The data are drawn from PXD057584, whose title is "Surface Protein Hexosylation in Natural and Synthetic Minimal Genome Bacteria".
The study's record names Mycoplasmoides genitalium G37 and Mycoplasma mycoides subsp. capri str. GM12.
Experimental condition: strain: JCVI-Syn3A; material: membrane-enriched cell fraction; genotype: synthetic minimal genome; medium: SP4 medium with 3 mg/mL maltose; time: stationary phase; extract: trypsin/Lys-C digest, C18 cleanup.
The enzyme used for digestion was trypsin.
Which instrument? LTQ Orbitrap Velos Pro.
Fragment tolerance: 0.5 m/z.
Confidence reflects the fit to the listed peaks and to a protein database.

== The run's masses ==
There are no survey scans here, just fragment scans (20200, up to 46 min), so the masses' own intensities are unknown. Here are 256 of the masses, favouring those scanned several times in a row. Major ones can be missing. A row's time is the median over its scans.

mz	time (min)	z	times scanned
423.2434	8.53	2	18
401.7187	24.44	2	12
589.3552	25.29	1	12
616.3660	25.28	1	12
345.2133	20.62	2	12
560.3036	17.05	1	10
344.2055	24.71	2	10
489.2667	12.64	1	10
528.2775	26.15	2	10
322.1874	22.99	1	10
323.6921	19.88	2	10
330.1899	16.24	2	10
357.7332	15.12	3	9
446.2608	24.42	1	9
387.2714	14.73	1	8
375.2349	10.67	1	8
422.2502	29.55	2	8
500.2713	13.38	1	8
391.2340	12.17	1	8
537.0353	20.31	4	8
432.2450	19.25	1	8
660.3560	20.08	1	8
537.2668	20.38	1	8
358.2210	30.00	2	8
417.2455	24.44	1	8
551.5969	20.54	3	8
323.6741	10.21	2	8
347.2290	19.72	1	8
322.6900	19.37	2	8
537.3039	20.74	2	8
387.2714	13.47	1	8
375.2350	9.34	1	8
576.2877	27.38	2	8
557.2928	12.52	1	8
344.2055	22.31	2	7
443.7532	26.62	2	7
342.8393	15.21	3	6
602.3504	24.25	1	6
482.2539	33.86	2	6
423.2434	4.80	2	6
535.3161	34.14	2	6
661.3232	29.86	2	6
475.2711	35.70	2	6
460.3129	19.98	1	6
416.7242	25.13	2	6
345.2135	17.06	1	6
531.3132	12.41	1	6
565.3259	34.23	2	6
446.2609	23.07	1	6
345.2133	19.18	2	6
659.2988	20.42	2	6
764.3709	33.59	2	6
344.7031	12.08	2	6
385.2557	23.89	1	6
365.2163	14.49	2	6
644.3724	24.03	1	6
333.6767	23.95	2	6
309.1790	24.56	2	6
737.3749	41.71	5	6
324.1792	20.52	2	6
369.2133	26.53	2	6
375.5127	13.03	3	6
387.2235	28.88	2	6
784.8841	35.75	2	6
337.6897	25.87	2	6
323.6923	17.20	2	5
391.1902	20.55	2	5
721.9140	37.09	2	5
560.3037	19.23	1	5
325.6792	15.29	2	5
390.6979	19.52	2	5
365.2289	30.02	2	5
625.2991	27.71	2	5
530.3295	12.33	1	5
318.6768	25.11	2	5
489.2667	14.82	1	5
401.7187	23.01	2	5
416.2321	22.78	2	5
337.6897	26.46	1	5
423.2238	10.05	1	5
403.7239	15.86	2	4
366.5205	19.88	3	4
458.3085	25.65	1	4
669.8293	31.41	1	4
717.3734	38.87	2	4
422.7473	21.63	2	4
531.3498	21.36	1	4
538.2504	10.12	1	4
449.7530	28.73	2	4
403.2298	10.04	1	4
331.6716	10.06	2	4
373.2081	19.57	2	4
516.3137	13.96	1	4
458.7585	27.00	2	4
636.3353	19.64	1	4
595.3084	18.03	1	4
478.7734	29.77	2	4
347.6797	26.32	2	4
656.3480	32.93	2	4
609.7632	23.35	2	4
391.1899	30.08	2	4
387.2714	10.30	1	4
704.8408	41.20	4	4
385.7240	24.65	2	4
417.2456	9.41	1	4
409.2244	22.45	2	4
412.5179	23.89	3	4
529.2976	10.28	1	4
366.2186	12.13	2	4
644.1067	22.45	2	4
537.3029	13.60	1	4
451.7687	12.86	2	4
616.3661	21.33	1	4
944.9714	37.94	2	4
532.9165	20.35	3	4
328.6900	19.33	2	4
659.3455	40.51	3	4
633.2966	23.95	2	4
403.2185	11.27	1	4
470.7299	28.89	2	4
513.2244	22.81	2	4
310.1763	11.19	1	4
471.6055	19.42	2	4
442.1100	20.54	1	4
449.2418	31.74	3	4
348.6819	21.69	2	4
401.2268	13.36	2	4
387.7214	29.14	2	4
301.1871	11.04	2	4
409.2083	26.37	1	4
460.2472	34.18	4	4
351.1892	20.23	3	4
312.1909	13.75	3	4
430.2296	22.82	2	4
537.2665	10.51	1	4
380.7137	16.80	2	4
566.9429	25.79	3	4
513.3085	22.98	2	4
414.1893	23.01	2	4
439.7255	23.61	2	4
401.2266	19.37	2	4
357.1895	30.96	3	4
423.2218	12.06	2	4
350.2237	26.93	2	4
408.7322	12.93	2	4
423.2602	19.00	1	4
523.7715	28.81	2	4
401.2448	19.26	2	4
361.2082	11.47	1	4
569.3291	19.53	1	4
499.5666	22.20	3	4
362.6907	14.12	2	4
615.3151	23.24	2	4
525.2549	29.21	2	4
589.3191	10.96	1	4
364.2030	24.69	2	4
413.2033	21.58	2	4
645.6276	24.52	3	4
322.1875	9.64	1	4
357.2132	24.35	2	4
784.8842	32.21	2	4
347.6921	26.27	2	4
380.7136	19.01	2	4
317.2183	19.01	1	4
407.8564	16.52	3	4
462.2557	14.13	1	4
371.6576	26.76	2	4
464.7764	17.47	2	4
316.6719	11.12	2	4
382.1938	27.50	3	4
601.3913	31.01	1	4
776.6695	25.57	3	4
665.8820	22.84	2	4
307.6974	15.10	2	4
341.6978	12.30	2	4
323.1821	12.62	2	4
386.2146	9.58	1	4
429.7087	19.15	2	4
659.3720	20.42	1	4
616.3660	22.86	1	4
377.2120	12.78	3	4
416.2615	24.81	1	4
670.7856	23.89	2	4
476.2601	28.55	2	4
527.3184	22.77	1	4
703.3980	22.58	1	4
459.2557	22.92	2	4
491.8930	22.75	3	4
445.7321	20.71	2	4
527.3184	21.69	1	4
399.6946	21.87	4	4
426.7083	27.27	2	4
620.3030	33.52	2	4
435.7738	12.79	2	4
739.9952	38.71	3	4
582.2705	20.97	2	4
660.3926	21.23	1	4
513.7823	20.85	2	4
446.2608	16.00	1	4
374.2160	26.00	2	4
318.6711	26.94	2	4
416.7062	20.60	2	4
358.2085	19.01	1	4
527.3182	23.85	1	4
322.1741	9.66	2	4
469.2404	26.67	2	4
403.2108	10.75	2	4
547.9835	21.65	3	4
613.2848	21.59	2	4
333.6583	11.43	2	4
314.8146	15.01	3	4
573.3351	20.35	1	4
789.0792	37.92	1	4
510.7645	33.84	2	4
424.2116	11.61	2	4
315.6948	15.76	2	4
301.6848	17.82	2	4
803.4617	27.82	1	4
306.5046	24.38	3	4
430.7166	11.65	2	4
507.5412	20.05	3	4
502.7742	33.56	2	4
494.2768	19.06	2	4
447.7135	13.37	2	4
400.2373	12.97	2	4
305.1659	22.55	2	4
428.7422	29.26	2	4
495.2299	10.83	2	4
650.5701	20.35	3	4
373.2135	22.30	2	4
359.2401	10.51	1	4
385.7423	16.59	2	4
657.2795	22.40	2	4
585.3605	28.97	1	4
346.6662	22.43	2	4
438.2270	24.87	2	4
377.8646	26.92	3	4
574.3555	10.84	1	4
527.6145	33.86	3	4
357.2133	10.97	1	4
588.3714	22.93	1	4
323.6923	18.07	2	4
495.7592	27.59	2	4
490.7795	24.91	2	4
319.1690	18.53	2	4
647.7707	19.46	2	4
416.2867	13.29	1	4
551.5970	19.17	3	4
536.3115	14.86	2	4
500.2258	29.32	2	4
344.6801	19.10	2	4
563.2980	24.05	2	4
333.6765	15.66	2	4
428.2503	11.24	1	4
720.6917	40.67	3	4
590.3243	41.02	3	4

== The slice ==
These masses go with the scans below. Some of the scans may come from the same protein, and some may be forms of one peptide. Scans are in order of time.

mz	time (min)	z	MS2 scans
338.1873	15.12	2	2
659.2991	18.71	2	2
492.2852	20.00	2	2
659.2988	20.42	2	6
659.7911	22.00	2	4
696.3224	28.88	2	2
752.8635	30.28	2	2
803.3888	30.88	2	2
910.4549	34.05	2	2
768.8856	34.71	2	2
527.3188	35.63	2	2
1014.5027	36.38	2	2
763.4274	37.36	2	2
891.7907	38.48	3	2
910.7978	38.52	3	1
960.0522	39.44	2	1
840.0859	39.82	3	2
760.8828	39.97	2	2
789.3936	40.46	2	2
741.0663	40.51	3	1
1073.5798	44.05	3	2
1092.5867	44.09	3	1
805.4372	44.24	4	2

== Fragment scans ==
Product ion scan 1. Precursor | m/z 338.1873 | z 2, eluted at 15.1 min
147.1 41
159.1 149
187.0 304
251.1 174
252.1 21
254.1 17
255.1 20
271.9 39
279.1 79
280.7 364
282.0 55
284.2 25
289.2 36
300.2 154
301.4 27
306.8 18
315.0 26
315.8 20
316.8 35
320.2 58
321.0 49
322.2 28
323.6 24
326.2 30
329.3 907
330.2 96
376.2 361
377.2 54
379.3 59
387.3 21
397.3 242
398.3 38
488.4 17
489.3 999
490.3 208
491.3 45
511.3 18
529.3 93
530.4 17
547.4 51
Peak assignments: y1+ at 147.1 | y3+ at 289.2 | y4+ at 376.2 | y5+ at 489.3 | y6++ at 280.7 | b2+ at 187.0 | b3+ at 300.2 | b4+ at 387.3 | b6+ at 529.3 | b6-H2O+ at 511.3 | a2+ at 159.1 | parent-H2O++ at 329.3 | y4+ M+1 at 377.2 | y5+ M+1 at 490.3 | b6+ M+1 at 530.4
ID: DALSAAK [95%]
From: Chaperone protein DnaK (dnaK, Q6MT06, Mycoplasma mycoides)

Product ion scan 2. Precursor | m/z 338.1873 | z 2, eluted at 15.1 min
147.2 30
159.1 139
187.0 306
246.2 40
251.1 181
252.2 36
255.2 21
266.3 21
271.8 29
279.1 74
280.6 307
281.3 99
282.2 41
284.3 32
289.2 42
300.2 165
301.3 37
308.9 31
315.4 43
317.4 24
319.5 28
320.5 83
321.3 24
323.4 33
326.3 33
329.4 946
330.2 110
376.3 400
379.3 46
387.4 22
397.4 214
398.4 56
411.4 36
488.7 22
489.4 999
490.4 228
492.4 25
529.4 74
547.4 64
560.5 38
Same precursor as scan 1 and at about the same time. Shared peaks include that scan's b3+, b4+, b6+, y1+, y3+, y4+, y5+ and y6++.
Peak assignments: y1+ at 147.2 | y3+ at 289.2 | y4+ at 376.3 | y5+ at 489.4 | y6++ at 280.6 | b2+ at 187.0 | b3+ at 300.2 | b4+ at 387.4 | b6+ at 529.4 | a2+ at 159.1 | parent-H2O++ at 329.4 | y5+ M+1 at 490.4
ID: DALSAAK [95%]
From: Chaperone protein DnaK (dnaK, Q6MT06, Mycoplasma mycoides)

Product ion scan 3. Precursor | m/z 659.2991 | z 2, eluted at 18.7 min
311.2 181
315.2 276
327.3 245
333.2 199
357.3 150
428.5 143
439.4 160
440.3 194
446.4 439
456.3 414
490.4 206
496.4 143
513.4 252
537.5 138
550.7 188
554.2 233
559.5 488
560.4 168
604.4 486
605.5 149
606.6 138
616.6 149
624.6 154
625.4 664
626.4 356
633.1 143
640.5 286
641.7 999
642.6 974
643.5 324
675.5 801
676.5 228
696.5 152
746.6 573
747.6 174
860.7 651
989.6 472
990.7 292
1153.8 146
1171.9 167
Peak assignments: y4+ at 490.4 | y5+ at 604.4 | y6+ at 675.5 | y7+ at 746.6 | y8+ at 860.7 | y9+ at 989.6 | y10++ at 559.5 | y3-H2O+ at 357.3 | b3-H2O+ at 311.2 | b4-H2O+ at 440.3 | b6-H2O+ at 625.4 | b7-H2O+ at 696.5 | y5+ M+1 at 605.5 | b6-H2O+ M+1 at 626.4 | y6+ M+1 at 676.5 | y7+ M+1 at 747.6 | y9+ M+1 at 990.7
ID: EAQENAANDEVK [99%]
From: Chaperone protein DnaK (dnaK, Q6MT06, Mycoplasma mycoides)

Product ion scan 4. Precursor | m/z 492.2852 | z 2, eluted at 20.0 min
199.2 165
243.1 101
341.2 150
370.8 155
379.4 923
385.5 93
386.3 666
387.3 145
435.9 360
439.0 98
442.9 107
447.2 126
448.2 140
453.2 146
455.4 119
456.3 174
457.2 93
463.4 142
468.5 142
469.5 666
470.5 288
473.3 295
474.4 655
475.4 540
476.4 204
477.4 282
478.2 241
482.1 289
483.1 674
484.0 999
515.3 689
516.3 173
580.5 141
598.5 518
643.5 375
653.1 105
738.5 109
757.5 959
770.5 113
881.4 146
Peak assignments: y3+ at 386.3 | y4+ at 515.3 | y5+ at 643.5 | y6+ at 757.5 | y6++ at 379.4 | y7++ at 435.9 | b3+ at 341.2 | b4+ at 469.5 | b5+ at 598.5 | a2+ at 199.2 | parent-H2O++ at 483.1 | y3+ M+1 at 387.3 | b4+ M+1 at 470.5 | y4+ M+1 at 516.3
ID: LLNKEPNR [99%]
From: Chaperone protein DnaK (dnaK, Q6MT06, Mycoplasma mycoides)

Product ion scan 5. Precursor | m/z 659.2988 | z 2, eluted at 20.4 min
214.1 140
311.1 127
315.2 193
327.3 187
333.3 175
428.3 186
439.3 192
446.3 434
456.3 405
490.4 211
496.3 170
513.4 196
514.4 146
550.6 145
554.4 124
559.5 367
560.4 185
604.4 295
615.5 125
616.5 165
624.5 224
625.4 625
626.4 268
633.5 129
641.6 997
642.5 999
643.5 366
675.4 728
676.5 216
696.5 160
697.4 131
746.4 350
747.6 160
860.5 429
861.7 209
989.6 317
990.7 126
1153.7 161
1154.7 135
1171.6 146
The same precursor as scan 3, but 2 min later. Shared peaks include that scan's y4+, y5+, y6+, y7+, y8+, y9+ and y10++.
Peak assignments: y4+ at 490.4 | y5+ at 604.4 | y6+ at 675.4 | y7+ at 746.4 | y8+ at 860.5 | y9+ at 989.6 | y10++ at 559.5 | b11+ at 1171.6 | b3-H2O+ at 311.1 | b5-H2O+ at 554.4 | b6-H2O+ at 625.4 | b6-H2O+ M+1 at 626.4 | y6+ M+1 at 676.5 | y7+ M+1 at 747.6 | y8+ M+1 at 861.7 | y9+ M+1 at 990.7
ID: EAQENAANDEVK [99%]
From: Chaperone protein DnaK (dnaK, Q6MT06, Mycoplasma mycoides)

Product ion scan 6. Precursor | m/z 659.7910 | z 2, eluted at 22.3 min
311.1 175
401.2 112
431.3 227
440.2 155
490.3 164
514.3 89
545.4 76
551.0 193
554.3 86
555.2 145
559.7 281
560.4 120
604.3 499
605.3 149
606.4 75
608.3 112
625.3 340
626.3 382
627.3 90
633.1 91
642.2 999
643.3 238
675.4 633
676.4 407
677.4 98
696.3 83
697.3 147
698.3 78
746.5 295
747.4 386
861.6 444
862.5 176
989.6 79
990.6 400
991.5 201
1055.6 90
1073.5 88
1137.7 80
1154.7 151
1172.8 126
Peak assignments: y4+ at 490.3 | y5+ at 605.3 | y6+ at 676.4 | y7+ at 747.4 | y8+ at 861.6 | y8++ at 431.3 | y9+ at 990.6 | b10+ at 1073.5 | b3-H2O+ at 311.1 | b4-H2O+ at 440.2 | b5-H2O+ at 554.3 | b5-NH3+ at 555.2 | b6-H2O+ at 625.3 | b6-NH3+ at 626.3 | b7-H2O+ at 696.3 | b7-NH3+ at 697.3 | y5+ M+1 at 606.4 | b6-NH3+ M+1 at 627.3 | y6+ M+1 at 677.4 | b7-NH3+ M+1 at 698.3 | y8+ M+1 at 862.5 | y9+ M+1 at 991.5
ID: EAQENAAN(deam)DEVK [90%]
From: Chaperone protein DnaK (dnaK, Q6MT06, Mycoplasma mycoides)

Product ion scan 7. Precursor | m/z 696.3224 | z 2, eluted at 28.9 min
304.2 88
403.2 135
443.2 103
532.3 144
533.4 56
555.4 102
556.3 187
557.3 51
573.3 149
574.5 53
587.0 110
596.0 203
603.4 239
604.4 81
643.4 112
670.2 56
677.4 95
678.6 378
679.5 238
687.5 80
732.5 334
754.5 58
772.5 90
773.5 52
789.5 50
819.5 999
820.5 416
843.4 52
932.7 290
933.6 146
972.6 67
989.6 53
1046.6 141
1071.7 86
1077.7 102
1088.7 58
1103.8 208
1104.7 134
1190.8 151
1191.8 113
Peak assignments: y2+ at 304.2 | y3+ at 403.2 | y4+ at 532.3 | y5+ at 603.4 | y6+ at 732.5 | y7+ at 819.5 | y8+ at 932.7 | y9+ at 1046.6 | y10+ at 1103.8 | y11+ at 1190.8 | y11++ at 596.0 | b6+ at 573.3 | b8+ at 789.5 | b10+ at 989.6 | b11+ at 1088.7 | y11-H2O++ at 587.0 | b5-NH3+ at 443.2 | b6-H2O+ at 555.4 | b6-NH3+ at 556.3 | b7-NH3+ at 643.4 | b8-NH3+ at 772.5 | b9-NH3+ at 843.4 | b10-NH3+ at 972.6 | b11-NH3+ at 1071.7 | parent-H2O++ at 687.5 | y4+ M+1 at 533.4 | b6-NH3+ M+1 at 557.3 | b6+ M+1 at 574.5 | y5+ M+1 at 604.4 | b8-NH3+ M+1 at 773.5 | y7+ M+1 at 820.5 | y8+ M+1 at 933.6 | y10+ M+1 at 1104.7 | y11+ M+1 at 1191.8
ID: SNSGNLSEAEVER [99%]
From: Chaperone protein DnaK (dnaK, Q6MT06, Mycoplasma mycoides)

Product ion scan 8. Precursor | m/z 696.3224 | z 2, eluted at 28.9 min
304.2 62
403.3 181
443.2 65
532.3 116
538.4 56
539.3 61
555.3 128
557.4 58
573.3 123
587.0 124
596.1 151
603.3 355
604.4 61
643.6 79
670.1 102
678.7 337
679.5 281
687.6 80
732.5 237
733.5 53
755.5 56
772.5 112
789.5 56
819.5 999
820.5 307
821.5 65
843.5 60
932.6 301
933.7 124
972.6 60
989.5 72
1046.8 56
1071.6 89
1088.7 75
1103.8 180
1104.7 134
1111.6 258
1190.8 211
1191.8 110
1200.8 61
The same precursor as scan 7 and at about the same time. Shared peaks include scan 7's y5+, y6+, y7+, y8+, y9+, y10+, y11+ and y11++.
Peak assignments: y2+ at 304.2 | y3+ at 403.3 | y4+ at 532.3 | y5+ at 603.3 | y6+ at 732.5 | y7+ at 819.5 | y8+ at 932.6 | y9+ at 1046.8 | y10+ at 1103.8 | y11+ at 1190.8 | y11++ at 596.1 | b6+ at 573.3 | b8+ at 789.5 | b10+ at 989.5 | b11+ at 1088.7 | y11-H2O++ at 587.0 | b5-NH3+ at 443.2 | b6-H2O+ at 555.3 | b7-NH3+ at 643.6 | b8-NH3+ at 772.5 | b9-NH3+ at 843.5 | b10-NH3+ at 972.6 | b11-NH3+ at 1071.6 | parent-H2O++ at 687.6 | y5+ M+1 at 604.4 | y6+ M+1 at 733.5 | y7+ M+1 at 820.5 | y8+ M+1 at 933.7 | y10+ M+1 at 1104.7 | y11+ M+1 at 1191.8
ID: SNSGNLSEAEVER [99%]
From: Chaperone protein DnaK (dnaK, Q6MT06, Mycoplasma mycoides)

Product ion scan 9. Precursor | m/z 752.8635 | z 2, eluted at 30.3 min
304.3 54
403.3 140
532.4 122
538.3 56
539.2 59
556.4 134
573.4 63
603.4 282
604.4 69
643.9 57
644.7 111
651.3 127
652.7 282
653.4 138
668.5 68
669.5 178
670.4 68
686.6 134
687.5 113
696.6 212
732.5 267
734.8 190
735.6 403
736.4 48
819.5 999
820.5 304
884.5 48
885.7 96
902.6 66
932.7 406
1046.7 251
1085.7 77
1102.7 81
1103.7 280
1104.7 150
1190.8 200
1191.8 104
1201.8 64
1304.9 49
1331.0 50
Against scan 7, this peptide measures about 113.08 Da heavier. Shared peaks include scan 7's y4+, y5+, y6+, y7+, y8+, y9+, y10+ and y11+. Shifted by that mass: scan 7's b6+ to 686.6 (b7+ here), b8+ to 902.6 (b9+ here), b10+ to 1102.7 (b11+ here), b11+ to 1201.8 (b12+ here).
Peak assignments: y2+ at 304.3 | y3+ at 403.3 | y4+ at 532.4 | y5+ at 603.4 | y6+ at 732.5 | y7+ at 819.5 | y8+ at 932.7 | y9+ at 1046.7 | y10+ at 1103.7 | y11+ at 1190.8 | y12+ at 1304.9 | y13++ at 696.6 | b6+ at 573.4 | b7+ at 686.6 | b9+ at 902.6 | b11+ at 1102.7 | b12+ at 1201.8 | b13+ at 1331.0 | b6-NH3+ at 556.4 | b7-H2O+ at 668.5 | b7-NH3+ at 669.5 | b9-H2O+ at 884.5 | b9-NH3+ at 885.7 | y5+ M+1 at 604.4 | b7-NH3+ M+1 at 670.4 | y7+ M+1 at 820.5 | y10+ M+1 at 1104.7 | y11+ M+1 at 1191.8
ID: ISNSGNLSEAEVER [99%]
From: Chaperone protein DnaK (dnaK, Q6MT06, Mycoplasma mycoides)

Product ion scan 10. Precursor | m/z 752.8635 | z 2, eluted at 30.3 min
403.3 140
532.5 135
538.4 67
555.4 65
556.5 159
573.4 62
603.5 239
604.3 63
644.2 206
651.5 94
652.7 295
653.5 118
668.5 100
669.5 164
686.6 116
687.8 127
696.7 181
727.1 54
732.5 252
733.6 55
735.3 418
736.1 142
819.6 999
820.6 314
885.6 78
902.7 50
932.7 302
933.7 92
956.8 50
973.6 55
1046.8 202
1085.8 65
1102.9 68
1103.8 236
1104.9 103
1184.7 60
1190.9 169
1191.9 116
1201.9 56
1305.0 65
Same precursor as scan 9 and at about the same time. The peaks in common include that scan's y6+, y7+, y8+, y9+, y10+, y11+, y12+ and y13++.
Peak assignments: y3+ at 403.3 | y4+ at 532.5 | y5+ at 603.5 | y6+ at 732.5 | y7+ at 819.6 | y8+ at 932.7 | y9+ at 1046.8 | y10+ at 1103.8 | y11+ at 1190.9 | y12+ at 1305.0 | y13++ at 696.7 | b6+ at 573.4 | b7+ at 686.6 | b9+ at 902.7 | b10+ at 973.6 | b11+ at 1102.9 | b12+ at 1201.9 | y12-H2O++ at 644.2 | y13-H2O++ at 687.8 | b6-H2O+ at 555.4 | b6-NH3+ at 556.5 | b7-H2O+ at 668.5 | b7-NH3+ at 669.5 | b9-NH3+ at 885.6 | b10-NH3+ at 956.8 | b12-NH3+ at 1184.7 | y5+ M+1 at 604.3 | y6+ M+1 at 733.6 | y7+ M+1 at 820.6 | y8+ M+1 at 933.7 | y10+ M+1 at 1104.9 | y11+ M+1 at 1191.9
ID: ISNSGNLSEAEVER [99%]
From: Chaperone protein DnaK (dnaK, Q6MT06, Mycoplasma mycoides)

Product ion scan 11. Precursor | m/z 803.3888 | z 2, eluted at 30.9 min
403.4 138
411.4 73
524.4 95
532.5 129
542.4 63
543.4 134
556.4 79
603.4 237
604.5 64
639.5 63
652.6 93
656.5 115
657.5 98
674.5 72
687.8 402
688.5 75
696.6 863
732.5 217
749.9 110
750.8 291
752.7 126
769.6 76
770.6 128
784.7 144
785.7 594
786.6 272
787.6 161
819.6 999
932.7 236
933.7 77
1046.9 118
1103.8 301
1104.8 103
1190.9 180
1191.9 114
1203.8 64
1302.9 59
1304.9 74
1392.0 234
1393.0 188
Relative to scan 9, this peptide measures about 101.05 Da heavier. Recurring here: scan 9's y5+, y6+, y7+, y8+, y10+, y11+, y12+ and y13++. Shifted by that mass: that scan's b6+ to 674.5 (b7+ here), b7+ to 787.6 (b8+ here), b11+ to 1203.8 (b12+ here), b12+ to 1302.9 (b13+ here).
Peak assignments: y3+ at 403.4 | y4+ at 532.5 | y5+ at 603.4 | y6+ at 732.5 | y7+ at 819.6 | y8+ at 932.7 | y10+ at 1103.8 | y11+ at 1190.9 | y12+ at 1304.9 | y13+ at 1392.0 | y13++ at 696.6 | b7+ at 674.5 | b8+ at 787.6 | b12+ at 1203.8 | b13+ at 1302.9 | b6-H2O+ at 542.4 | b6-NH3+ at 543.4 | b7-H2O+ at 656.5 | b8-H2O+ at 769.6 | b8-NH3+ at 770.6 | y5+ M+1 at 604.5 | y8+ M+1 at 933.7 | y10+ M+1 at 1104.8 | y11+ M+1 at 1191.9 | y13+ M+1 at 1393.0
ID: TISNSGNLSEAEVER [99%]
From: Chaperone protein DnaK (dnaK, Q6MT06, Mycoplasma mycoides)

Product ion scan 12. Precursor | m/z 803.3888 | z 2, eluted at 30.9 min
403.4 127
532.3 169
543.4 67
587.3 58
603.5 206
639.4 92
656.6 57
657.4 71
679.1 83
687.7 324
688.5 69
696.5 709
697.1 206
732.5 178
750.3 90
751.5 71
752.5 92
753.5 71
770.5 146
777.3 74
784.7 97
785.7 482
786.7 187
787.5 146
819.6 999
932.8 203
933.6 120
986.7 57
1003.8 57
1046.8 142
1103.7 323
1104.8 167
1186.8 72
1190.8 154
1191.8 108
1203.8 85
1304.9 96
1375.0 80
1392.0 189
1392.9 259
The same precursor as scan 11 and at about the same time. Shared peaks include that scan's y6+, y7+, y8+, y10+, y11+, y12+, y13+ and y13++.
Peak assignments: y3+ at 403.4 | y4+ at 532.3 | y5+ at 603.5 | y6+ at 732.5 | y7+ at 819.6 | y8+ at 932.8 | y9+ at 1046.8 | y10+ at 1103.7 | y11+ at 1190.8 | y12+ at 1304.9 | y13+ at 1392.0 | y13++ at 696.5 | b10+ at 1003.8 | b12+ at 1203.8 | y13-H2O++ at 687.7 | b6-NH3+ at 543.4 | b7-H2O+ at 656.6 | b7-NH3+ at 657.4 | b8-NH3+ at 770.5 | b10-NH3+ at 986.7 | b12-NH3+ at 1186.8 | y8+ M+1 at 933.6 | y10+ M+1 at 1104.8 | y11+ M+1 at 1191.8
ID: TISNSGNLSEAEVER [99%]
From: Chaperone protein DnaK (dnaK, Q6MT06, Mycoplasma mycoides)

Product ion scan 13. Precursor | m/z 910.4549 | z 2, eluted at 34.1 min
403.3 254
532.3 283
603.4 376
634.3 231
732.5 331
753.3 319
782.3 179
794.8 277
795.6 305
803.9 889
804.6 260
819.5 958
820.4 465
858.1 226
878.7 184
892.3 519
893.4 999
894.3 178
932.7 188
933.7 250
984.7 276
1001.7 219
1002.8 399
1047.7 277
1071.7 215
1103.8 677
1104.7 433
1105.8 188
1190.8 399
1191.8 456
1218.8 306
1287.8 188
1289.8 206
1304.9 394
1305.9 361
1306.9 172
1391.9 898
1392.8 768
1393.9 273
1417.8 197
Against scan 11, this peptide measures about 214.13 Da heavier. Recurring here: that scan's y5+, y6+, y7+, y8+, y10+, y11+, y12+ and y13+. Shifted by that mass, divided by the ion's charge: scan 11's b8+ to 1001.7 (b10+ here), b12+ to 1417.8 (b14+ here), y13++ to 803.9 (y15++ here).
Peak assignments: y3+ at 403.3 | y4+ at 532.3 | y5+ at 603.4 | y6+ at 732.5 | y7+ at 819.5 | y8+ at 932.7 | y10+ at 1103.8 | y11+ at 1190.8 | y12+ at 1304.9 | y13+ at 1391.9 | y14++ at 753.3 | y15++ at 803.9 | b10+ at 1001.7 | b14+ at 1417.8 | y12-NH3+ at 1287.8 | y15-H2O++ at 794.8 | b10-NH3+ at 984.7 | b11-NH3+ at 1071.7 | y7+ M+1 at 820.4 | y10+ M+1 at 1104.7 | y12+ M+1 at 1305.9 | y13+ M+1 at 1392.8
ID: TITISNSGNLSEAEVER [99%]
From: Chaperone protein DnaK (dnaK, Q6MT06, Mycoplasma mycoides)

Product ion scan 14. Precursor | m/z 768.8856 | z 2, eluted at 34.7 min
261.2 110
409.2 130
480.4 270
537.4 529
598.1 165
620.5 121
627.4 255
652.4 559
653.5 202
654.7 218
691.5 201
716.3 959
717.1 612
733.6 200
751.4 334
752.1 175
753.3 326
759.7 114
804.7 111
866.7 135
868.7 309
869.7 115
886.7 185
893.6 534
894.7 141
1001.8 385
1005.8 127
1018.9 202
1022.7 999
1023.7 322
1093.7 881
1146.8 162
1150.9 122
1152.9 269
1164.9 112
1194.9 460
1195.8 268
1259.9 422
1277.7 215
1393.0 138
Peak assignments: y2+ at 261.2 | y6+ at 620.5 | y7+ at 691.5 | y8+ at 804.7 | b8+ at 733.6 | y9-NH3+ at 886.7 | y10+ or b11+ at 1018.9
ID: IGGGSFDVIATSGNNK [65%]
From: Chaperone protein DnaK (dnaK, Q6MT06, Mycoplasma mycoides), if the peptide is right

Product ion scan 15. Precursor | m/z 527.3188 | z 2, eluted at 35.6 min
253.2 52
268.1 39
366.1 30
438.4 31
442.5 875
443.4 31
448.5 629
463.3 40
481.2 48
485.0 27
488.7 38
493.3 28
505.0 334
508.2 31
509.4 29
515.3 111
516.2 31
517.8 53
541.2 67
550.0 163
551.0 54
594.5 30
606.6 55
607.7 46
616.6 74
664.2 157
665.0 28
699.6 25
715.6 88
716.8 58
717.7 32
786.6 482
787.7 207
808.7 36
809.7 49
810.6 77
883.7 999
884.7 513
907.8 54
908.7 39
Peak assignments: y5+ at 616.6 | y6+ at 715.6 | y7+ at 786.6 | y8+ at 883.7 | y8++ at 442.5 | b4+ at 438.4 | b7+ at 808.7 | b8+ at 907.8 | y7+ M+1 at 787.7 | y8+ M+1 at 884.7 | b8+ M+1 at 908.7
ID: (cam)-IPAVQELVK [80%]
From: Chaperone protein DnaK (dnaK, Q6MT06, Mycoplasma mycoides), if the peptide is right

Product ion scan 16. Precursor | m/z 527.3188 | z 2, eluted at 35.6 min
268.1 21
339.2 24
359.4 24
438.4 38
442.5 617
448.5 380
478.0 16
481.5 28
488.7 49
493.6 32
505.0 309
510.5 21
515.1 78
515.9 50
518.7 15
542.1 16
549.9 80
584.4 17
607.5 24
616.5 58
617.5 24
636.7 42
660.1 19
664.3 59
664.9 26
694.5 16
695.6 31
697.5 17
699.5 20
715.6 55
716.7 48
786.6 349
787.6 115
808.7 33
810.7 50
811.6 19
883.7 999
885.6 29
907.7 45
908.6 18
Peak assignments: y3+ at 359.4 | y5+ at 616.5 | y6+ at 715.6 | y7+ at 786.6 | y8+ at 883.7 | y8++ at 442.5 | b2+ at 268.1 | b3+ at 339.2 | b4+ at 438.4 | b6+ at 695.6 | b7+ at 808.7 | b8+ at 907.7 | y5+ M+1 at 617.5 | y7+ M+1 at 787.6 | b8+ M+1 at 908.6
ID: (cam)-IPAVQELVK [85%]
From: Chaperone protein DnaK (dnaK, Q6MT06, Mycoplasma mycoides)

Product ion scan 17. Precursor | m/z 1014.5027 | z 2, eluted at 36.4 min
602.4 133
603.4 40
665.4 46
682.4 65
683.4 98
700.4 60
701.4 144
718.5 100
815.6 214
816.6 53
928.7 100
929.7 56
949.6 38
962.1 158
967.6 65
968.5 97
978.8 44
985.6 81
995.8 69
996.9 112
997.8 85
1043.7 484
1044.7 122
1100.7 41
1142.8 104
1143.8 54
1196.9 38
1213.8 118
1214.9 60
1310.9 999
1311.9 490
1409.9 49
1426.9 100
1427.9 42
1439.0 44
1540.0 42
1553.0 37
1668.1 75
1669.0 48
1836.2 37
Peak assignments: y5+ at 602.4 | y8+ at 928.7 | y9+ at 1043.7 | y10+ at 1142.8 | y11+ at 1213.8 | y12+ at 1310.9 | y13+ at 1439.0 | y14+ at 1553.0 | b7+ at 718.5 | b10+ at 985.6 | b11+ at 1100.7 | b14+ at 1426.9 | b15+ at 1540.0 | y18-H2O++ at 962.1 | b7-H2O+ at 700.4 | b7-NH3+ at 701.4 | b10-H2O+ at 967.6 | b10-NH3+ at 968.5 | b14-NH3+ at 1409.9 | b18-H2O+ at 1836.2 | y7+ or b8+ at 815.6 | y5+ M+1 at 603.4 | y8+ M+1 at 929.7 | y9+ M+1 at 1044.7 | y10+ M+1 at 1143.8 | y11+ M+1 at 1214.9 | y12+ M+1 at 1311.9 | b14+ M+1 at 1427.9
ID: STATDNQPAVDINVLQGER [99%]
From: Chaperone protein DnaK (dnaK, Q6MT06, Mycoplasma mycoides)

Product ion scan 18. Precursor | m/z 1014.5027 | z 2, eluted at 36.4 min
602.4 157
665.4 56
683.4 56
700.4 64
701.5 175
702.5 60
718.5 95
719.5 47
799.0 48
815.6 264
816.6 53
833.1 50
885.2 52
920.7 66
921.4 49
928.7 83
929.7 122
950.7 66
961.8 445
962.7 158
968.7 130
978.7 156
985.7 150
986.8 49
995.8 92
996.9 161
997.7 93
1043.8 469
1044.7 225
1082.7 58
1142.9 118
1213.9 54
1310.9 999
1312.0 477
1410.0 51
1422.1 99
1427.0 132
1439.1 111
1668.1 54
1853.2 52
The same precursor as scan 17 and at about the same time. Recurring here: scan 17's b10+, b14+, y5+, y8+, y9+, y10+, y12+ and y13+.
Peak assignments: y5+ at 602.4 | y8+ at 928.7 | y9+ at 1043.8 | y10+ at 1142.9 | y12+ at 1310.9 | y13+ at 1439.1 | y16++ at 885.2 | y17++ at 920.7 | b7+ at 718.5 | b10+ at 985.7 | b14+ at 1427.0 | y6-H2O+ at 683.4 | y13-NH3+ at 1422.1 | b7-H2O+ at 700.4 | b10-NH3+ at 968.7 | b11-H2O+ at 1082.7 | b14-NH3+ at 1410.0 | y6+ or b7-NH3+ at 701.5 | y7+ or b8+ at 815.6 | b7+ M+1 at 719.5 | b10+ M+1 at 986.8 | y9+ M+1 at 1044.7 | y12+ M+1 at 1312.0
ID: STATDNQPAVDINVLQGER [99%]
From: Chaperone protein DnaK (dnaK, Q6MT06, Mycoplasma mycoides)

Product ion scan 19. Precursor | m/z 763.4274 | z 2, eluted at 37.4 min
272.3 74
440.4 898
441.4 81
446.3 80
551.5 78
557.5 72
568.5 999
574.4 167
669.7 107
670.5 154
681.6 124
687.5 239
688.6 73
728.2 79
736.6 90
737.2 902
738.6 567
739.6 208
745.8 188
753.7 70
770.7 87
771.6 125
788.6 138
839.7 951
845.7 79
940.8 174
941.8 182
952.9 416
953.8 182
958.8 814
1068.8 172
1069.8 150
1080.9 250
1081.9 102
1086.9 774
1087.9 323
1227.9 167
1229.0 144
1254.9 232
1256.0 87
Peak assignments: y2+ at 272.3 | y4+ at 440.4 | y5+ at 568.5 | y6+ at 681.6 | y7+ at 738.6 | y8+ at 839.7 | y9+ at 952.9 | y10+ at 1080.9 | y11+ at 1227.9 | b4+ at 446.3 | b5+ at 574.4 | b6+ at 687.5 | b7+ at 788.6 | b8+ at 845.7 | b9+ at 958.8 | b10+ at 1086.9 | b12+ at 1254.9 | y5-NH3+ at 551.5 | b5-NH3+ at 557.5 | b6-NH3+ at 670.5 | b7-H2O+ at 770.7 | b7-NH3+ at 771.6 | b9-H2O+ at 940.8 | b9-NH3+ at 941.8 | b10-H2O+ at 1068.8 | b6-H2O+ or y12-H2O++ at 669.7 | y4+ M+1 at 441.4 | b6+ M+1 at 688.6 | y7+ M+1 at 739.6 | y9+ M+1 at 953.8 | y10+ M+1 at 1081.9 | b10+ M+1 at 1087.9 | y11+ M+1 at 1229.0 | b12+ M+1 at 1256.0
ID: LGQFQLTGIQPAPR [99%]
From: Chaperone protein DnaK (dnaK, Q6MT06, Mycoplasma mycoides)

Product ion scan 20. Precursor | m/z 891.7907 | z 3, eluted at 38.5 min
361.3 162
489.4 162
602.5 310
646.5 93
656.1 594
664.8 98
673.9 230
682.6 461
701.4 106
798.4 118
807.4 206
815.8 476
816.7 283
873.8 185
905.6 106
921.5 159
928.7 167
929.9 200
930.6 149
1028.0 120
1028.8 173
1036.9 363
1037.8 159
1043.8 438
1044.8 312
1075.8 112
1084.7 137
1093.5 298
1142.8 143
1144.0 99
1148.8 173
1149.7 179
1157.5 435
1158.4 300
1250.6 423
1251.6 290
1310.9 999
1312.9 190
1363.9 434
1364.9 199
Compared with scan 17, the neutral mass is about 645.36 Da heavier. Shared peaks include scan 17's y5+, y8+, y9+, y10+ and y12+. Moved by the same mass: that scan's b7+ to 1363.9 (b12+ here).
Peak assignments: y3+ at 361.3 | y4+ at 489.4 | y5+ at 602.5 | y6+ at 701.4 | y8+ at 928.7 | y9+ at 1043.8 | y10+ at 1142.8 | y12+ at 1310.9 | y12++ at 656.1 | b5+ at 646.5 | b8+ at 905.6 | b12+ at 1363.9 | b12++ at 682.6 | b16++ at 873.8 | b19++ at 1036.9 | b20++ at 1093.5 | b21++ at 1157.5 | b23++ at 1250.6 | y7+ or b15++ at 815.8 | y9+ M+1 at 1044.8 | y10+ M+1 at 1144.0 | b12+ M+1 at 1364.9
ID: RTQIFSTATDNQPAVDINVLQGER [99%]
From: Chaperone protein DnaK (dnaK, Q6MT06, Mycoplasma mycoides)

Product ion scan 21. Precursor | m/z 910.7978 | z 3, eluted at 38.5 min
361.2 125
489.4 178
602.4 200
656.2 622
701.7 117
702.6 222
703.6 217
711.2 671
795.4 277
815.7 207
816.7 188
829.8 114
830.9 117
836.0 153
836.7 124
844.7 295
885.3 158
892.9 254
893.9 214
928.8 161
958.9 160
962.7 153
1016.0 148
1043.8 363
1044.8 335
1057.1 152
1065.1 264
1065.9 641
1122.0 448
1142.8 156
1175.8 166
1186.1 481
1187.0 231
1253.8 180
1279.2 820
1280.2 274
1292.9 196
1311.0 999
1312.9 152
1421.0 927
Compared with scan 20, the neutral mass is about 57.02 Da heavier. Shared peaks include that scan's y4+, y5+, y6+, y8+, y9+, y10+, y12+ and y12++. Shifted by that mass, divided by the ion's charge: that scan's b8+ to 962.7, b12+ to 1421.0, b12++ to 711.2, b19++ to 1065.1, b20++ to 1122.0.
Peak assignments: y3+ at 361.2 | y4+ at 489.4 | y5+ at 602.4 | y6+ at 701.7 | y7+ at 815.7 | y8+ at 928.8 | y9+ at 1043.8 | y10+ at 1142.8 | y12+ at 1311.0 | y12++ at 656.2 | y16++ at 885.3 | b8+ at 962.7 | b11+ at 1292.9 | b12+ at 1421.0 | b12++ at 711.2 | b15++ at 844.7 | b17++ at 958.9 | b18++ at 1016.0 | b19++ at 1065.1 | b20++ at 1122.0
ID: (cam)-RTQIFSTATDNQPAVDINVLQGER [60%]
From: Chaperone protein DnaK (dnaK, Q6MT06, Mycoplasma mycoides), if the peptide is right

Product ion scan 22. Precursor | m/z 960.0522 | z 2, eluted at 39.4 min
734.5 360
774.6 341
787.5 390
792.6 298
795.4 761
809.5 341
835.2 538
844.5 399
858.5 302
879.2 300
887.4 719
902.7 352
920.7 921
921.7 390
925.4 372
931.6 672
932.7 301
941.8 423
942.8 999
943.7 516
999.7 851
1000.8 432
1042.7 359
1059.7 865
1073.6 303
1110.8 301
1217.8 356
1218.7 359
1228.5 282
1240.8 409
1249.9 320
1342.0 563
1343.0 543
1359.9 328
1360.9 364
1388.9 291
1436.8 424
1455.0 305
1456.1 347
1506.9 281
Peak assignments: y9+ at 902.7 | y10+ at 999.7 | y12+ at 1240.8 | y13+ at 1342.0 | y14+ at 1455.0 | y16++ at 835.2 | b7+ at 792.6 | b8+ at 920.7 | b12+ at 1359.9 | b8+ M+1 at 921.7 | y10+ M+1 at 1000.8 | y13+ M+1 at 1343.0 | y14+ M+1 at 1456.1
ID: HLVDLTIQPVKDALSAAK [99%]
From: Chaperone protein DnaK (dnaK, Q6MT06, Mycoplasma mycoides)

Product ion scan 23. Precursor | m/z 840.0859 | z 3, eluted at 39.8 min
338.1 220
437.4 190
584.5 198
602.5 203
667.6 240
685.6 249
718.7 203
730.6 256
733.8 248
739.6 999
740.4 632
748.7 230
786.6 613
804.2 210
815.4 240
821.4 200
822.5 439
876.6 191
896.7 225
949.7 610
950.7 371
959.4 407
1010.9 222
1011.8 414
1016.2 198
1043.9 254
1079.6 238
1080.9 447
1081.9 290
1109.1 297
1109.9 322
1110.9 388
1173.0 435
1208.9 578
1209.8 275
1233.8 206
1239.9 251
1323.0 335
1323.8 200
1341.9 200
Peak assignments: y5+ at 602.5 | y7+ at 815.4 | y9+ at 1043.9 | b10+ at 1080.9 | b11+ at 1208.9 | b18++ at 959.4 | b22++ at 1173.0 | y5-H2O+ at 584.5 | b10+ M+1 at 1081.9 | b11+ M+1 at 1209.8
ID: TQIFSTATDN(deam)QPAVDINVLQGER [25%]; else TQ(deam)IFSTATDNQPAVDINVLQGER [15%]; else TQIFSTATDNQ(deam)PAVDINVLQGER [5%]
Localization is not certain.
From: Chaperone protein DnaK (dnaK, Q6MT06, Mycoplasma mycoides), if the peptide is right

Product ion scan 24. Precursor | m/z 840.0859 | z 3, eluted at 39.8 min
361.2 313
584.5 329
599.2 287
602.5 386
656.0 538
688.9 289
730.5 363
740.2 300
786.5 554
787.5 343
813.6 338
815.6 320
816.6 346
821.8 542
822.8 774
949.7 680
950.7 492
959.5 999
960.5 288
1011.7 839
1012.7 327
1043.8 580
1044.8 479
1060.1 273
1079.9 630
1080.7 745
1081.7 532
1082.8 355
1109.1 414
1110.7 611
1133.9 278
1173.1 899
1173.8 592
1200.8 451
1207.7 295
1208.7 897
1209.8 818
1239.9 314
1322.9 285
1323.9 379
Peak assignments: y3+ at 361.2 | y5+ at 602.5 | y7+ at 815.6 | y9+ at 1043.8 | y12++ at 656.0 | b10+ at 1080.7 | b11+ at 1208.7 | b13++ at 688.9 | b20++ at 1079.9 | b22++ at 1173.1 | y9+ M+1 at 1044.8 | b10+ M+1 at 1081.7 | b11+ M+1 at 1209.8
ID: TQIFSTATDN(deam)QPAVDINVLQGER [45%]; else TQ(deam)IFSTATDNQPAVDINVLQGER [20%]; else TQIFSTATDNQ(deam)PAVDINVLQGER [10%]
Localization is not certain.
From: Chaperone protein DnaK (dnaK, Q6MT06, Mycoplasma mycoides), if the peptide is right

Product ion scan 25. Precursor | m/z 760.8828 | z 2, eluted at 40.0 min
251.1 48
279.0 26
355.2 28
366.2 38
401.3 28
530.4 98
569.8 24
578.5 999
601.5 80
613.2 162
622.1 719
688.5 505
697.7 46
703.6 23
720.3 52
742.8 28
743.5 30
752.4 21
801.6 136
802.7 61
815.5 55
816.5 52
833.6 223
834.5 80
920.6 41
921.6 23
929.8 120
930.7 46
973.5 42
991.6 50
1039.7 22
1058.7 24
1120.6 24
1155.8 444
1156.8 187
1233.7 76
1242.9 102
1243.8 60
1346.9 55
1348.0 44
Peak assignments: y4+ at 530.4 | y5+ at 601.5 | y6+ at 688.5 | y7+ at 801.6 | y8+ at 929.8 | y9+ at 1058.7 | y10+ at 1155.8 | y10++ at 578.5 | y11+ at 1242.9 | y11++ at 622.1 | b3+ at 366.2 | b6+ at 720.3 | b7+ at 833.6 | b8+ at 920.6 | b9+ at 991.6 | b10+ at 1120.6 | b11+ at 1233.7 | b12+ at 1346.9 | y11-H2O++ at 613.2 | b7-H2O+ at 815.5 | b9-H2O+ at 973.5 | a2+ at 251.1 | y7+ M+1 at 802.7 | b7+ M+1 at 834.5 | b8+ M+1 at 921.6 | y8+ M+1 at 930.7 | y10+ M+1 at 1156.8 | y11+ M+1 at 1243.8 | b12+ M+1 at 1348.0
ID: DYSPEQISAEILR [99%]
From: Chaperone protein DnaK (dnaK, Q6MT06, Mycoplasma mycoides)

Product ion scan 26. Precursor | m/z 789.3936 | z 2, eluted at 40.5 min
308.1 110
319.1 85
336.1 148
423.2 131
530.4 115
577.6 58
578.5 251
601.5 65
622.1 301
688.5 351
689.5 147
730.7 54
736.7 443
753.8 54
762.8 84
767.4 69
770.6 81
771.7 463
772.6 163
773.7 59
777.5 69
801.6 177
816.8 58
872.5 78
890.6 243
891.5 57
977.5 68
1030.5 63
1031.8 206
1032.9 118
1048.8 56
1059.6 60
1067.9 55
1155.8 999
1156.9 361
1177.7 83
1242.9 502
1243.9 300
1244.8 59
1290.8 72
Against scan 25, the neutral mass is about 57.02 Da heavier. Shared peaks include that scan's y4+, y5+, y6+, y7+, y10+, y10++, y11+ and y11++. Shifted by that mass: that scan's b3+ to 423.2, b6+ to 777.5, b7+ to 890.6, b8+ to 977.5, b9+ to 1048.8.
Peak assignments: y4+ at 530.4 | y5+ at 601.5 | y6+ at 688.5 | y7+ at 801.6 | y10+ at 1155.8 | y10++ at 578.5 | y11+ at 1242.9 | y11++ at 622.1 | b3+ at 423.2 | b6+ at 777.5 | b7+ at 890.6 | b8+ at 977.5 | b9+ at 1048.8 | b10+ at 1177.7 | b11+ at 1290.8 | b7-H2O+ at 872.5 | b9-H2O+ at 1030.5 | y6-H2O++ or b2+ at 336.1 | y6+ M+1 at 689.5 | b7+ M+1 at 891.5 | y10+ M+1 at 1156.9 | y11+ M+1 at 1243.9
ID: (cam)-DYSPEQISAEILR [60%]; else D(cam)YSPEQISAEILR [10%]
Localization is not certain.
From: Chaperone protein DnaK (dnaK, Q6MT06, Mycoplasma mycoides), if the peptide is right

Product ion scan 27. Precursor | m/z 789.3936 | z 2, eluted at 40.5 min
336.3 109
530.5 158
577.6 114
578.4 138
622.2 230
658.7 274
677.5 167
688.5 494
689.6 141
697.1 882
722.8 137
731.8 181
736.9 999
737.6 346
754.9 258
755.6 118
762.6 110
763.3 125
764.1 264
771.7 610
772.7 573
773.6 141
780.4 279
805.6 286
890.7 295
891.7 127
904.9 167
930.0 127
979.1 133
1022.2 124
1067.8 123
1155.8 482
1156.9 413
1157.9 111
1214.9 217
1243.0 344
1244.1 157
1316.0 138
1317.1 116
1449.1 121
Peak assignments: y4+ at 530.5 | y6+ at 688.5 | y10+ at 1155.8 | y10++ at 578.4 | y11+ at 1243.0 | y11++ at 622.2 | b2+ at 336.3 | b7+ at 890.7 | parent-H2O++ at 780.4 | y6+ M+1 at 689.6 | b7+ M+1 at 891.7 | y10+ M+1 at 1156.9 | y11+ M+1 at 1244.1
ID: (cam)-DYSPEQISAEILR [15%]; else D(cam)YSPEQISAEILR [15%]
Localization is not certain.
From: Chaperone protein DnaK (dnaK, Q6MT06, Mycoplasma mycoides), if the peptide is right

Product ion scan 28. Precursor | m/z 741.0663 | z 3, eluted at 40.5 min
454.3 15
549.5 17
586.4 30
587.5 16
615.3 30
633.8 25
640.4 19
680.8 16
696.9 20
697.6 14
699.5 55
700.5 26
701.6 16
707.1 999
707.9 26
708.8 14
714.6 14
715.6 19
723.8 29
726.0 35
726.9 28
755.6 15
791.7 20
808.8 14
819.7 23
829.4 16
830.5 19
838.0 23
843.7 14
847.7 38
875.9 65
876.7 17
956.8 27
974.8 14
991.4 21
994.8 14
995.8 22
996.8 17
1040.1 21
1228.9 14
Peak assignments: y5+ at 586.4 | y11++ at 633.8 | y13++ at 726.0 | y16++ at 875.9 | b10+ at 956.8
ID: SVVSVIEGGQPIILENPEGQR [90%]
From: Chaperone protein DnaK (dnaK, Q6MT06, Mycoplasma mycoides)

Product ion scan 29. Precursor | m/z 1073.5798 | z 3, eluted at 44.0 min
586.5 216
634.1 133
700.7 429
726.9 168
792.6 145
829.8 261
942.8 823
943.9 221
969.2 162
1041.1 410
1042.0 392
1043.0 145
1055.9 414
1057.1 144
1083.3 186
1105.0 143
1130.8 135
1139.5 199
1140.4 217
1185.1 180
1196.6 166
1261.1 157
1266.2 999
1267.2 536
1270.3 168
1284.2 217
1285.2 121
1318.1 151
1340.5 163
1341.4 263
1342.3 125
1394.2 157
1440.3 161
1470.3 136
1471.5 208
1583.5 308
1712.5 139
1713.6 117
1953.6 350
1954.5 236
Peak assignments: y5+ at 586.5 | y6+ at 700.7 | y7+ at 829.8 | y8+ at 942.8 | y9+ at 1055.9 | y11+ at 1266.2 | y12+ at 1394.2 | b12+ at 1185.1 | b15+ at 1470.3 | b23++ at 1139.5 | y8+ M+1 at 943.9 | y9+ M+1 at 1057.1 | y11+ M+1 at 1267.2
ID: IIGIDLGTTNSVVSVIEGGQPIILENPEGQR [90%]
From: Chaperone protein DnaK (dnaK, Q6MT06, Mycoplasma mycoides)

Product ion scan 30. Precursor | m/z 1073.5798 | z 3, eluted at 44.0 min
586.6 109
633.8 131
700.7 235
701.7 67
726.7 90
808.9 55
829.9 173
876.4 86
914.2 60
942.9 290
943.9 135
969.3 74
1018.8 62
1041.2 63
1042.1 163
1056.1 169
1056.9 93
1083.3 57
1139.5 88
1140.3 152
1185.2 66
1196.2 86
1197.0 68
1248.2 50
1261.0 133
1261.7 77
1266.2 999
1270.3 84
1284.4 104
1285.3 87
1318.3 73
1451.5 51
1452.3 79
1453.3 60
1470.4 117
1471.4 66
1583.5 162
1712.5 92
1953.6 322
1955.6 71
Same precursor as scan 29 and at about the same time. Shared peaks include that scan's b23++, y5+, y6+, y7+, y8+ and y11+.
Peak assignments: y5+ at 586.6 | y6+ at 700.7 | y7+ at 829.9 | y8+ at 942.9 | y11+ at 1266.2 | y11++ at 633.8 | b23++ at 1139.5 | y6+ M+1 at 701.7 | y8+ M+1 at 943.9
ID: IIGIDLGTTNSVVSVIEGGQPIILENPEGQR [60%]
From: Chaperone protein DnaK (dnaK, Q6MT06, Mycoplasma mycoides), if the peptide is right

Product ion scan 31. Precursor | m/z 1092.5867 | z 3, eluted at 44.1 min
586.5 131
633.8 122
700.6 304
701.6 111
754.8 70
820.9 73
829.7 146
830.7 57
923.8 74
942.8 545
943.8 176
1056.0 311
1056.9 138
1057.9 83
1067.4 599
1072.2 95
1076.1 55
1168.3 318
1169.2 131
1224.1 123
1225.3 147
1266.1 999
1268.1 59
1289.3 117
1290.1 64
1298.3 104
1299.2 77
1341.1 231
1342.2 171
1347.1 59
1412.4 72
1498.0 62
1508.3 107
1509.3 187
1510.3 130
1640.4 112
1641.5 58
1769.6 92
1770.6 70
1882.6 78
Peak assignments: y5+ at 586.5 | y6+ at 700.6 | y7+ at 829.7 | y8+ at 942.8 | y11+ at 1266.1 | y11++ at 633.8 | y14+ at 1508.3 | y14++ at 754.8 | y20++ at 1067.4 | b13+ at 1341.1 | b16+ at 1640.4 | b16++ at 820.9 | b9-H2O+ at 923.8 | b12-H2O+ at 1224.1 | b15-H2O+ at 1509.3 | y9+ or b10+ at 1056.0 | y6+ M+1 at 701.6 | y7+ M+1 at 830.7 | y8+ M+1 at 943.8 | b13+ M+1 at 1342.2 | b15-H2O+ M+1 at 1510.3 | b16+ M+1 at 1641.5
ID: (cam)-IIGIDLGTTNSVVSVIEGGQPIILENPEGQR [25%]
From: Chaperone protein DnaK (dnaK, Q6MT06, Mycoplasma mycoides), if the peptide is right

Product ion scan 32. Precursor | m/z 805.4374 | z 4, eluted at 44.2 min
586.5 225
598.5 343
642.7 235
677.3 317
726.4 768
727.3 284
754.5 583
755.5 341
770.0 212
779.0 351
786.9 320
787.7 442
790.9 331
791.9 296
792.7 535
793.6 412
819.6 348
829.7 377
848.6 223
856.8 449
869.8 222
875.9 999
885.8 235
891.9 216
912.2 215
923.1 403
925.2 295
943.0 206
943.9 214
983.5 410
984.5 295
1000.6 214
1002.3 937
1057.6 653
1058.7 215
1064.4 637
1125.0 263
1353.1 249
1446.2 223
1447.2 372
Peak assignments: y5+ at 586.5 | y14++ at 754.5 | y17++ at 925.2 | b17++ at 856.8 | y16++ or b18-H2O++ at 875.9
ID: IIGIDLGTTNSVVSVIEGGQPIILENPEGQR [60%]
From: Chaperone protein DnaK (dnaK, Q6MT06, Mycoplasma mycoides), if the peptide is right

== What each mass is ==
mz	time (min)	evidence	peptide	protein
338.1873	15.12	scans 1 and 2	DALSAAK	dnaK
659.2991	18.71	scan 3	EAQENAANDEVK	dnaK
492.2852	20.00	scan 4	LLNKEPNR	dnaK
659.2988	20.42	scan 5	EAQENAANDEVK	dnaK
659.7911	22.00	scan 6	EAQENAAN(deam)DEVK	dnaK
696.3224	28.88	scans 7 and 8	SNSGNLSEAEVER	dnaK
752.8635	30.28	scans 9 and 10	ISNSGNLSEAEVER	dnaK
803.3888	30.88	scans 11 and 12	TISNSGNLSEAEVER	dnaK
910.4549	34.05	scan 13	TITISNSGNLSEAEVER	dnaK
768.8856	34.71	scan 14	IGGGSFDVIATSGNNK (uncertain)	dnaK, if the peptide is right
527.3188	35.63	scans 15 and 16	(cam)-IPAVQELVK	dnaK
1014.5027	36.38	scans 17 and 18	STATDNQPAVDINVLQGER	dnaK
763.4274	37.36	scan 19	LGQFQLTGIQPAPR	dnaK
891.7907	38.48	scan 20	RTQIFSTATDNQPAVDINVLQGER	dnaK
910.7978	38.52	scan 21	(cam)-RTQIFSTATDNQPAVDINVLQGER (uncertain)	dnaK, if the peptide is right
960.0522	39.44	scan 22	HLVDLTIQPVKDALSAAK	dnaK
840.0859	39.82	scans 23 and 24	TQIFSTATDN(deam)QPAVDINVLQGER (only a guess)	dnaK, if the peptide is right
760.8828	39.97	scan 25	DYSPEQISAEILR	dnaK
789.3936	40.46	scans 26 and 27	(cam)-DYSPEQISAEILR (uncertain)	dnaK, if the peptide is right
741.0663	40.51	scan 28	SVVSVIEGGQPIILENPEGQR	dnaK
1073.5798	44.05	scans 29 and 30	IIGIDLGTTNSVVSVIEGGQPIILENPEGQR	dnaK
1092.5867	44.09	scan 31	(cam)-IIGIDLGTTNSVVSVIEGGQPIILENPEGQR (only a guess)	dnaK, if the peptide is right
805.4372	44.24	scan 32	IIGIDLGTTNSVVSVIEGGQPIILENPEGQR (uncertain)	dnaK, if the peptide is right

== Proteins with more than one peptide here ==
- Scans 1, 2, 3, 4, 5, 6, 7, 8, 9, 10, 11, 12, 13, 16, 17, 18, 19, 20, 22, 25, 28 and 29: 15 peptides of Chaperone protein DnaK (dnaK, Q6MT06, Mycoplasma mycoides). These scans cover residues 6-36, 85-97, 283-300, 318-326, 328-335, 394-417, 426-439, 470-486 and 490-501 of its 591 residues. Scans 14, 15, 21, 23, 24, 26, 27, 30, 31 and 32 may belong here too.